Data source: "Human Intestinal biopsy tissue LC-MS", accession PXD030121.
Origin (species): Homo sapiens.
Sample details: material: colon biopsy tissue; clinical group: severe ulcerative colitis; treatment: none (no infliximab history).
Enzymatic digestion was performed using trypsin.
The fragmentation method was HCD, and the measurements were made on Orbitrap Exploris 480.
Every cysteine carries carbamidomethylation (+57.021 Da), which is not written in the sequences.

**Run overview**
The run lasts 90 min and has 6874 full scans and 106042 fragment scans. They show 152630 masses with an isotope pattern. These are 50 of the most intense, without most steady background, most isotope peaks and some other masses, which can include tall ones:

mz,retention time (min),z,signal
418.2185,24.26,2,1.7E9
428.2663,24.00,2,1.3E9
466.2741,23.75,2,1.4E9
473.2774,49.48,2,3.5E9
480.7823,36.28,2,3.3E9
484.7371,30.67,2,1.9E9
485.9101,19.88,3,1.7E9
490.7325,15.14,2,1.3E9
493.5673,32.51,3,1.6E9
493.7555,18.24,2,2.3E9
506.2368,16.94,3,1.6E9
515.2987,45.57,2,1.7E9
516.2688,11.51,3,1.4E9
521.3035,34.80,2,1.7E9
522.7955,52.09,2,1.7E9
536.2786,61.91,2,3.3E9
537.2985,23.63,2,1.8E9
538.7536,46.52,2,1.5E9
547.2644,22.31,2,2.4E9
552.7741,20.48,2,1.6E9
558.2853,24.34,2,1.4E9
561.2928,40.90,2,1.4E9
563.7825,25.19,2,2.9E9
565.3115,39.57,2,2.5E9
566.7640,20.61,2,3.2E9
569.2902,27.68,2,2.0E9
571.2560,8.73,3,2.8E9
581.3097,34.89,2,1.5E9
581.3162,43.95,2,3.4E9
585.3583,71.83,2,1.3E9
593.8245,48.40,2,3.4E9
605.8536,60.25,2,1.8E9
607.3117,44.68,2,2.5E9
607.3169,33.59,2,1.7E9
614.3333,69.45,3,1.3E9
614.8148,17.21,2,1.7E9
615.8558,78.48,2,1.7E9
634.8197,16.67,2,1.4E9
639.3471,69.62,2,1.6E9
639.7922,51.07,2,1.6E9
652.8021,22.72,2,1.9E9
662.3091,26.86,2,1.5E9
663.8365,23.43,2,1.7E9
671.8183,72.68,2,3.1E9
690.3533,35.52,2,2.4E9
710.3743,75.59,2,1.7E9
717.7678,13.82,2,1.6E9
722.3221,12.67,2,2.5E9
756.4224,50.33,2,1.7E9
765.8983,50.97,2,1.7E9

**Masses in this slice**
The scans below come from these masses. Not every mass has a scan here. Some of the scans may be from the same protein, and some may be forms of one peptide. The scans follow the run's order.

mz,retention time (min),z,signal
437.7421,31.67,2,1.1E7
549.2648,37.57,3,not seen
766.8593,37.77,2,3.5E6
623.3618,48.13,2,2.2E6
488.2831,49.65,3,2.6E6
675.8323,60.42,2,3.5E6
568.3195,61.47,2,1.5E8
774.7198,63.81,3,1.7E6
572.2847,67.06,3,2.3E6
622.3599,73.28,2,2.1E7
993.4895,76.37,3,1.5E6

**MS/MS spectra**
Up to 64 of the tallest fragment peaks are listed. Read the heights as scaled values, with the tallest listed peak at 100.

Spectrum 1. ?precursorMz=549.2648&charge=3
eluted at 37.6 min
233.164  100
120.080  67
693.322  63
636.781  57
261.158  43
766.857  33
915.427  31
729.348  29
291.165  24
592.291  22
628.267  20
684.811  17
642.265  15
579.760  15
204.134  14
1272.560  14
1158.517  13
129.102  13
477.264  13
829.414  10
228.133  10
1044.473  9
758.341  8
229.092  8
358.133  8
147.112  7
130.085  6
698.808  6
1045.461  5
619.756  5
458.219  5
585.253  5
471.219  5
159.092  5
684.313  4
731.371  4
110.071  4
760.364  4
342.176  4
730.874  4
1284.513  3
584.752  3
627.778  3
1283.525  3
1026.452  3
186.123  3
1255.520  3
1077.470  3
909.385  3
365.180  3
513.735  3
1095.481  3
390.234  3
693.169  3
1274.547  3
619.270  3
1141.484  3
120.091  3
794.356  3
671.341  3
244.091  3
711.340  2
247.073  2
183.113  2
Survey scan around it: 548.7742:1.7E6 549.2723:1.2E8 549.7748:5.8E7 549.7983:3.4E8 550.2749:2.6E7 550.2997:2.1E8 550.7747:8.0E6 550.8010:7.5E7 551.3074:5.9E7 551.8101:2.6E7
Peaks accounted for: [(147.112, "y1"), (204.134, "y2"), (291.165, "y3"), (390.234, "y4"), (477.264, "y5"), (592.291, "y6"), (729.348, "y7"), (365.180, "y7 2+"), (915.427, "y8"), (458.219, "y8 2+"), (1044.473, "y9"), (1158.517, "y10"), (579.760, "y10 2+"), (1272.560, "y11"), (636.781, "y11 2+"), (693.322, "y12 2+"), (766.857, "y13 2+"), (261.158, "b2"), (731.371, "b6"), (129.102, "y1-H2O"), (130.085, "y1-NH3"), (186.123, "y2-H2O"), (711.340, "y7-H2O"), (1026.452, "y9-H2O"), (513.735, "y9-H2O 2+"), (1141.484, "y10-NH3"), (1255.520, "y11-NH3"), (627.778, "y11-H2O 2+"), (628.267, "y11-NH3 2+"), (684.313, "y12-H2O 2+"), (684.811, "y12-NH3 2+"), (758.341, "y13-NH3 2+"), (233.164, "a2"), (228.133, "int(IN)"), (229.092, "int(NN)"), (244.091, "int(NE)"), (342.176, "int(INN)"), (358.133, "int(NNE)"), (471.219, "int(INNE)"), (110.071, "imm. H"), (120.080, "imm. F"), (159.092, "imm. W")]
Peptide matches: {"IFINNEWHDSVSGK": "90%"}
Source protein: Aldehyde dehydrogenase 1A1 (ALDH1A1, P00352)

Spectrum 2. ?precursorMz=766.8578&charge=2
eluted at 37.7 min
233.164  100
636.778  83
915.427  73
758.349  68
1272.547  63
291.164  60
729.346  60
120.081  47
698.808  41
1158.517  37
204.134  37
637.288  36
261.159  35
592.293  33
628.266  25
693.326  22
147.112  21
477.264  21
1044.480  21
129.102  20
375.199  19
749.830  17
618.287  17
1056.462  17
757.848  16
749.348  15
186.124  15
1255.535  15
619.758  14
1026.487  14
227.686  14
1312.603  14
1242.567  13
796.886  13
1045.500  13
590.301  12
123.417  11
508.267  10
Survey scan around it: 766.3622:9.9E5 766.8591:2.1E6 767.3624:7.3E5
Compared with scan 1, the neutral mass is about 113.07 Da lighter. Recurring here: scan 1's y6, y7, y8, y9, y10, y11, y11 2+ and y12 2+. Moved by the same mass: scan 1's b6 to 618.287 (b5 here).
Peaks accounted for: [(147.112, "y1"), (204.134, "y2"), (291.164, "y3"), (477.264, "y5"), (592.293, "y6"), (729.346, "y7"), (915.427, "y8"), (1044.480, "y9"), (1158.517, "y10"), (1272.547, "y11"), (636.778, "y11 2+"), (693.326, "y12 2+"), (261.159, "b2"), (375.199, "b3"), (618.287, "b5"), (1056.462, "b8"), (1242.567, "b10"), (129.102, "y1-H2O"), (186.124, "y2-H2O"), (1255.535, "y11-NH3"), (628.266, "y11-NH3 2+"), (233.164, "a2"), (757.848, "precursor-H2O 2+"), (758.349, "precursor-NH3 2+"), (120.081, "imm. F")]
Peptide matches: {"FINNEWHDSVSGK": "99%"}
Source protein: Aldehyde dehydrogenase 1A1 (ALDH1A1, P00352)

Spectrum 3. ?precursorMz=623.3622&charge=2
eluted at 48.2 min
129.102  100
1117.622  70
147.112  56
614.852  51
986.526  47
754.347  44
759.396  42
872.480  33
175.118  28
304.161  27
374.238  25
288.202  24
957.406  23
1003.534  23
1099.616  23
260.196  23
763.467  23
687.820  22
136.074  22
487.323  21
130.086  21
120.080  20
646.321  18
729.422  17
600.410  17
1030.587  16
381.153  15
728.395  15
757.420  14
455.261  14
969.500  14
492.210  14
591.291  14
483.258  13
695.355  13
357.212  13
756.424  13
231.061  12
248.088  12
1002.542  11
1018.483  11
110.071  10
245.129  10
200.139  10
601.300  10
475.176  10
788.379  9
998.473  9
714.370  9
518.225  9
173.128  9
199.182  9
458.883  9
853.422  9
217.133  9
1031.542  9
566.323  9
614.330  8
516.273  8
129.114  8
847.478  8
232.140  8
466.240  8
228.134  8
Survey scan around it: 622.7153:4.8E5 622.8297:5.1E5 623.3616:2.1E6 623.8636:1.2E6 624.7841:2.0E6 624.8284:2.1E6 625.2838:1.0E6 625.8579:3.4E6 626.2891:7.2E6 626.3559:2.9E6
Peaks accounted for: [(147.112, "y1"), (260.196, "y2"), (374.238, "y3"), (487.323, "y4"), (600.410, "y5"), (763.467, "y6"), (1030.587, "y9"), (1117.622, "y10"), (483.258, "b5"), (646.321, "b6"), (759.396, "b7"), (872.480, "b8"), (986.526, "b9"), (1099.616, "b10"), (129.102, "y1-H2O"), (130.086, "y1-NH3"), (357.212, "y3-NH3"), (969.500, "b9-NH3"), (455.261, "a5"), (614.852, "precursor-NH3 2+"), (200.139, "int(IN-CO)"), (228.134, "int(IN)"), (136.074, "imm. Y")]
Peptide matches: {"KSD[-18.0106]GIYIINLK": "80%"}
Source protein: Small ribosomal subunit protein uS2 (RPSA, P08865) (or a close relative), if the peptide is right

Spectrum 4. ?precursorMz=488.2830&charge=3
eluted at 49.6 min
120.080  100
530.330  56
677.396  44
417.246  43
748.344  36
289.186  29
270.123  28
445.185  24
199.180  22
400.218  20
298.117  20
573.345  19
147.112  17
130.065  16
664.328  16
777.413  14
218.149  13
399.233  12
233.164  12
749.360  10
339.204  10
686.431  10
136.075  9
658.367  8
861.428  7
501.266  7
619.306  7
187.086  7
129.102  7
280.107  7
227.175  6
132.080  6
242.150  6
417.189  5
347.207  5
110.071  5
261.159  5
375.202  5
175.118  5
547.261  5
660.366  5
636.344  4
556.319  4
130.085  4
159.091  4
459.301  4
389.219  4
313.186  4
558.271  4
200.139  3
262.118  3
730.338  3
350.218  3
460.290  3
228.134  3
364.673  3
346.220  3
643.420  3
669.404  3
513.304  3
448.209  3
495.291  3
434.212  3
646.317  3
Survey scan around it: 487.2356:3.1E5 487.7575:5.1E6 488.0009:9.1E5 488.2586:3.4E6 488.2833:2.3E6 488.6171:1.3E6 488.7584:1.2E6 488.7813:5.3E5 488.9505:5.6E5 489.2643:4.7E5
Peaks accounted for: [(175.118, "y1"), (346.220, "y2"), (459.301, "y3"), (573.345, "y4"), (686.431, "y5"), (501.266, "b5"), (664.328, "b6"), (777.413, "b7"), (556.319, "y4-NH3"), (669.404, "y5-NH3"), (646.317, "b6-H2O"), (136.075, "imm. Y")]
Peptide matches: {"KSDGIYIINLK[+43.0058]R": "40%"}
Source protein: Small ribosomal subunit protein uS2 (RPSA, P08865) (or a close relative), if the peptide is right

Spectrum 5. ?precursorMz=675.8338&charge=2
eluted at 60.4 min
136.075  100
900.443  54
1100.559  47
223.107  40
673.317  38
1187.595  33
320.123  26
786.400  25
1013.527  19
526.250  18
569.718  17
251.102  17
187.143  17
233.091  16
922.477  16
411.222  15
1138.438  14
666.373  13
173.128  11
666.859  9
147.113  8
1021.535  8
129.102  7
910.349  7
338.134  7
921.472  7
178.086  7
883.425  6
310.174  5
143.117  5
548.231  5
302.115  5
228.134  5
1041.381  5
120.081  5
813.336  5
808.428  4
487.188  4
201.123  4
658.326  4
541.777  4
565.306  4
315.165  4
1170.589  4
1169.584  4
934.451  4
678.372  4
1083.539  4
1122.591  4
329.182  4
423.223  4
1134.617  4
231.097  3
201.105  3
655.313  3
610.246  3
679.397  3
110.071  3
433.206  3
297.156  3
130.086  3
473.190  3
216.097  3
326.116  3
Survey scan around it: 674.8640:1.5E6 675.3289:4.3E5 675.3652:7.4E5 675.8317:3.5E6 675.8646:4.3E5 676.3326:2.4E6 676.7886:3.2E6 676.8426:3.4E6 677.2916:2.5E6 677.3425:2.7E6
Peaks accounted for: [(147.113, "y1"), (310.174, "y2"), (411.222, "y3"), (526.250, "y4"), (673.317, "y5"), (786.400, "y6"), (900.443, "y7"), (1013.527, "y8"), (1100.559, "y9"), (1187.595, "y10"), (251.102, "b2"), (338.134, "b3"), (129.102, "y1-H2O"), (130.086, "y1-NH3"), (655.313, "y5-H2O"), (883.425, "y7-NH3"), (1083.539, "y9-NH3"), (541.777, "y9-H2O 2+"), (1169.584, "y10-H2O"), (233.091, "b2-H2O"), (320.123, "b3-H2O"), (433.206, "b4-H2O"), (548.231, "b5-NH3"), (223.107, "a2"), (173.128, "int(SL-CO)"), (201.123, "int(SL)"), (228.134, "int(LN)"), (297.156, "int(SLN-H2O)"), (315.165, "int(SLN)"), (120.081, "imm. F"), (136.075, "imm. Y"), (1170.589, "y10-H2O iso1")]
Peptide matches: {"YSSLNLFDTYK": "90%"}
Source protein: Protein PRRC2A (PRRC2A, P48634)

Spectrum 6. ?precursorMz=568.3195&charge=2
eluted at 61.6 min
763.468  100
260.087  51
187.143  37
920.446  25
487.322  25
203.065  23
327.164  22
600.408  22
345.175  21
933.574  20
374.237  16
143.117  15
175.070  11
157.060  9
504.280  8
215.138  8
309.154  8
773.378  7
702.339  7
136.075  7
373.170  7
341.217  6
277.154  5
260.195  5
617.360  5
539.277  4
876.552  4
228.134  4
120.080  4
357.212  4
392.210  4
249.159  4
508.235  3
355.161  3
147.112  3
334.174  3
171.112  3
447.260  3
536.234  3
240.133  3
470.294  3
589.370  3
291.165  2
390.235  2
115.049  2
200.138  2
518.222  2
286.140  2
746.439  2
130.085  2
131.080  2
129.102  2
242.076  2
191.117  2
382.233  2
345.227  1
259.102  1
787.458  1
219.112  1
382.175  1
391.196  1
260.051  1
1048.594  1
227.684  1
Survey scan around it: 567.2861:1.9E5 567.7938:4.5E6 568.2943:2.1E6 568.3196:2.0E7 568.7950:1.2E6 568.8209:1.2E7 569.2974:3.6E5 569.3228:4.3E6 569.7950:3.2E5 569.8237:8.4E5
Peaks accounted for: [(147.112, "y1"), (260.195, "y2"), (374.237, "y3"), (487.322, "y4"), (600.408, "y5"), (763.468, "y6"), (382.233, "y6 2+"), (876.552, "y7"), (933.574, "y8"), (1048.594, "y9"), (203.065, "b2"), (260.087, "b3"), (373.170, "b4"), (536.234, "b5"), (129.102, "y1-H2O"), (130.085, "y1-NH3"), (357.212, "y3-NH3"), (470.294, "y4-NH3"), (746.439, "y6-NH3"), (242.076, "b3-H2O"), (355.161, "b4-H2O"), (518.222, "b5-H2O"), (175.070, "a2"), (345.175, "a4"), (508.235, "a5"), (143.117, "int(GI-CO)"), (171.112, "int(GI)"), (200.138, "int(IN-CO)"), (228.134, "int(IN)"), (249.159, "int(IY-CO)"), (277.154, "int(IY)"), (286.140, "int(DGI)"), (334.174, "int(GIY)"), (341.217, "int(IIN)"), (390.235, "int(IYI)"), (447.260, "int(GIYI)"), (504.280, "int(YIIN)"), (136.075, "imm. Y")]
Peptide matches: {"SDGIYIINLK": "99%"}
Source protein: Small ribosomal subunit protein uS2 (RPSA, P08865) (or a close relative)
Likely also present: TIFAYFTGSK (2+), giving b2 215.138, y3 291.165, y4 392.210, y5 539.277, y6 702.339, y7 773.378, y8 920.446

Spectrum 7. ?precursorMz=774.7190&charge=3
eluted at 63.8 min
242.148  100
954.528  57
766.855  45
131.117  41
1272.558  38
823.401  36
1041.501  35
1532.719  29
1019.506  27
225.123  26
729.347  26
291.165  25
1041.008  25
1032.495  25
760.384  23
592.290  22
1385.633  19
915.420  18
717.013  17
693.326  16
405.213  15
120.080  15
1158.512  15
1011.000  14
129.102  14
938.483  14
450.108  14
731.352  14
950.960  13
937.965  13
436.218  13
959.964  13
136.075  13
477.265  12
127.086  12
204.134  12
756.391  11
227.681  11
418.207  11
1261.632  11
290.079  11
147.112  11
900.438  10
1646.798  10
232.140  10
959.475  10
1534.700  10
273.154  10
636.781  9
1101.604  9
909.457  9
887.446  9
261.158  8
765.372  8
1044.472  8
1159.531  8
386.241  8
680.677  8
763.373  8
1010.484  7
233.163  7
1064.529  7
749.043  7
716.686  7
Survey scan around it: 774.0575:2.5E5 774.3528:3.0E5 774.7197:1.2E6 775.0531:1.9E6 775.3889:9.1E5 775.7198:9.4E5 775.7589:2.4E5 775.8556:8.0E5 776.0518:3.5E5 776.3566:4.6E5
Relative to scan 1, this peptide measures about 676.36 Da heavier. Recurring here: scan 1's y7, y8, y9, y10, y11, y11 2+, y12 2+ and y13 2+.
Peaks accounted for: [(147.112, "y1"), (204.134, "y2"), (291.165, "y3"), (477.265, "y5"), (592.290, "y6"), (729.347, "y7"), (915.420, "y8"), (1044.472, "y9"), (1158.512, "y10"), (1272.558, "y11"), (636.781, "y11 2+"), (1385.633, "y12"), (693.326, "y12 2+"), (1532.719, "y13"), (766.855, "y13 2+"), (823.401, "y14 2+"), (959.475, "y16 2+"), (1041.008, "y17 2+"), (242.148, "b2"), (405.213, "b3"), (129.102, "y1-H2O"), (273.154, "y3-H2O"), (900.438, "y15-NH3 2+"), (950.960, "y16-NH3 2+"), (1032.495, "y17-NH3 2+"), (225.123, "b2-NH3"), (233.163, "int(IF-CO)"), (261.158, "int(IF)"), (386.241, "int(TK[+43.0058]I)"), (418.207, "int(YTK[+43.0058]-H2O)"), (436.218, "int(YTK[+43.0058])"), (120.080, "imm. F"), (136.075, "imm. Y"), (1041.501, "y17 2+ iso1")]
Peptide matches: {"IQYTK[+43.0058]IFINNEWHDSVSGK": "90%"}
Source protein: Aldehyde dehydrogenase 1A1 (ALDH1A1, P00352)

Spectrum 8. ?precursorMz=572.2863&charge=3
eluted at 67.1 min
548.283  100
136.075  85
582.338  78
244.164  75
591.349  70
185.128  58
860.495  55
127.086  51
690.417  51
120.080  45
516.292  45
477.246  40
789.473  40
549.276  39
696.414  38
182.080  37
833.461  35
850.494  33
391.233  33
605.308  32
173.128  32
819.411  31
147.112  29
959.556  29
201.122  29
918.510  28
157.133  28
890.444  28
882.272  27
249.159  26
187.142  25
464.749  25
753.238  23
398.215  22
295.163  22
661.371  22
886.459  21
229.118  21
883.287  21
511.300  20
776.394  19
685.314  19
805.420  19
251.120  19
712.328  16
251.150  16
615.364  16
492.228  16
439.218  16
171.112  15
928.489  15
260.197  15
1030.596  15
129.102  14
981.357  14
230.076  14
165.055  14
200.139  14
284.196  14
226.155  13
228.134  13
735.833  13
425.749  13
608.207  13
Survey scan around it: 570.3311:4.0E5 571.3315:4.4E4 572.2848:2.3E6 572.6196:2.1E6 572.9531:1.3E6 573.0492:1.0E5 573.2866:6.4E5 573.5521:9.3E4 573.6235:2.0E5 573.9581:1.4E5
Peaks accounted for: [(147.112, "y1"), (260.197, "y2"), (477.246, "y4"), (548.283, "y5"), (661.371, "y6"), (776.394, "y7"), (890.444, "y8"), (712.328, "b6"), (129.102, "y1-H2O"), (249.159, "a2"), (136.075, "imm. Y")]
Peptide matches: {"LYSNAYLNDLAGCIK": "99%"}
Source protein: Aldehyde dehydrogenase 1A1 (ALDH1A1, P00352)

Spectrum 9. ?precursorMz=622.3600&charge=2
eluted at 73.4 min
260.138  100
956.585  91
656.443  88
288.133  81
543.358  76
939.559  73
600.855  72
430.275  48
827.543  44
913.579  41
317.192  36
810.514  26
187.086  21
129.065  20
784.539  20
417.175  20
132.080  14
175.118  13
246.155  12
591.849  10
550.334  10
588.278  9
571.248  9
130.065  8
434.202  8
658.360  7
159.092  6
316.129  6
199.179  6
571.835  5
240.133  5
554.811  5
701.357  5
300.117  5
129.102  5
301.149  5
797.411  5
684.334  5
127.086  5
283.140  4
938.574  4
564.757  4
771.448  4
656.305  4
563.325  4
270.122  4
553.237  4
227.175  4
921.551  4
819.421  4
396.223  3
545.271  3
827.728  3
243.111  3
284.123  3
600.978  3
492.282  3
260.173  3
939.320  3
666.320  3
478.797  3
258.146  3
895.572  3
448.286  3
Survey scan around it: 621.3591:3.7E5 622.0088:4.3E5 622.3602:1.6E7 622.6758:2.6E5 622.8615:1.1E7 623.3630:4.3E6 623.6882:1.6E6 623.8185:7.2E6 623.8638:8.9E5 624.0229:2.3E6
Peaks accounted for: [(175.118, "y1"), (246.155, "y2"), (317.192, "y3"), (430.275, "y4"), (543.358, "y5"), (656.443, "y6"), (827.543, "y7"), (956.585, "y8"), (478.797, "y8 2+"), (571.835, "y9 2+"), (288.133, "b2"), (417.175, "b3"), (588.278, "b4"), (701.357, "b5"), (810.514, "y7-NH3"), (938.574, "y8-H2O"), (939.559, "y8-NH3"), (563.325, "y9-NH3 2+"), (270.122, "b2-H2O"), (571.248, "b4-NH3"), (684.334, "b5-NH3"), (797.411, "b6-NH3"), (260.138, "a2"), (199.179, "int(LL-CO)"), (227.175, "int(LL)"), (283.140, "int(EK[+43.0058]-H2O)"), (301.149, "int(EK[+43.0058])"), (316.129, "int(WE)"), (159.092, "imm. W")]
Peptide matches: {"TWEK[+43.0058]LLLAAR": "90%"}
Source protein: Small ribosomal subunit protein uS2 (RPSA, P08865) (or a close relative)

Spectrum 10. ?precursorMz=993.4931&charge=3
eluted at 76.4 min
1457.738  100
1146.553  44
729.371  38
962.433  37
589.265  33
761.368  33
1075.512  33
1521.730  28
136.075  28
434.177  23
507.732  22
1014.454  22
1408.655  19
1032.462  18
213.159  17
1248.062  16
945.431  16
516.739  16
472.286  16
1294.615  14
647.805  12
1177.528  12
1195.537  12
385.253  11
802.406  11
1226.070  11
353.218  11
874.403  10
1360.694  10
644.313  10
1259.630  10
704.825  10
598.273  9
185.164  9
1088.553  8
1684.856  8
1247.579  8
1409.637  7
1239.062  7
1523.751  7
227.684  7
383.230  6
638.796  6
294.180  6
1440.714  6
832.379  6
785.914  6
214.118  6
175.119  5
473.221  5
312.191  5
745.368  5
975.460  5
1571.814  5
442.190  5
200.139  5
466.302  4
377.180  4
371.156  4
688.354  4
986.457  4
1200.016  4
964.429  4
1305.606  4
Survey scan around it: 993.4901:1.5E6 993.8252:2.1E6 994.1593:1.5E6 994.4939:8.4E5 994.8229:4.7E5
Peaks accounted for: [(175.119, "y1"), (385.253, "y3"), (472.286, "y4"), (688.354, "y6"), (802.406, "y7"), (962.433, "y8"), (1075.512, "y9"), (1146.553, "y10"), (1259.630, "y11"), (1360.694, "y12"), (1457.738, "y13"), (729.371, "y13 2+"), (785.914, "y14 2+"), (1684.856, "y15"), (434.177, "b4"), (644.313, "b6"), (745.368, "b7"), (874.403, "b8"), (945.431, "b9"), (473.221, "b9 2+"), (1032.462, "b10"), (516.739, "b10 2+"), (1195.537, "b11"), (598.273, "b11 2+"), (1294.615, "b12"), (647.805, "b12 2+"), (1408.655, "b13"), (704.825, "b13 2+"), (1521.730, "b14"), (761.368, "b14 2+"), (1440.714, "y13-NH3"), (1014.454, "b10-H2O"), (507.732, "b10-H2O 2+"), (1177.528, "b11-H2O"), (589.265, "b11-H2O 2+"), (638.796, "b12-H2O 2+"), (214.118, "int(VN)"), (294.180, "int(PLT-H2O)"), (312.191, "int(PLT)"), (377.180, "int(YVN)"), (383.230, "int(PTIA)"), (136.075, "imm. Y")]
Peptide matches: {"AD[-18.0106]HQPLTEASYVNLPTIALCNTDSPLR": "85%"}
Source protein: Small ribosomal subunit protein uS2 (RPSA, P08865) (or a close relative)

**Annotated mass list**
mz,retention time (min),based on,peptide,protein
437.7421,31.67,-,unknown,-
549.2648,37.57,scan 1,IFINNEWHDSVSGK,ALDH1A1
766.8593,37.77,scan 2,FINNEWHDSVSGK,ALDH1A1
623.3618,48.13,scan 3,KSD[-18.0106]GIYIINLK (uncertain),"RPSA (or a close relative), if the peptide is right"
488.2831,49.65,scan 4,KSDGIYIINLK[+43.0058]R (only a guess),"RPSA (or a close relative), if the peptide is right"
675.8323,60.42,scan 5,YSSLNLFDTYK,PRRC2A
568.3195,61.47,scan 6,SDGIYIINLK,RPSA (or a close relative)
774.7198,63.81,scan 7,IQYTK[+43.0058]IFINNEWHDSVSGK,ALDH1A1
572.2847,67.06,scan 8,LYSNAYLNDLAGCIK,ALDH1A1
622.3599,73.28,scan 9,TWEK[+43.0058]LLLAAR,RPSA (or a close relative)
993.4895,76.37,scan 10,AD[-18.0106]HQPLTEASYVNLPTIALCNTDSPLR,RPSA (or a close relative)

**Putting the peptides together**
- Scans 1, 2, 7 and 8: 4 peptides of Aldehyde dehydrogenase 1A1 (ALDH1A1, P00352). These scans cover residues 18-36 and 114-128 of its 501 residues.
- Scans 6, 9 and 10: 3 peptides of Small ribosomal subunit protein uS2 (RPSA, P08865). These scans cover residues 43-52, 54-63 and 129-155 of its 295 residues. Each could also come from a close relative. Scans 3 and 4 may belong here too.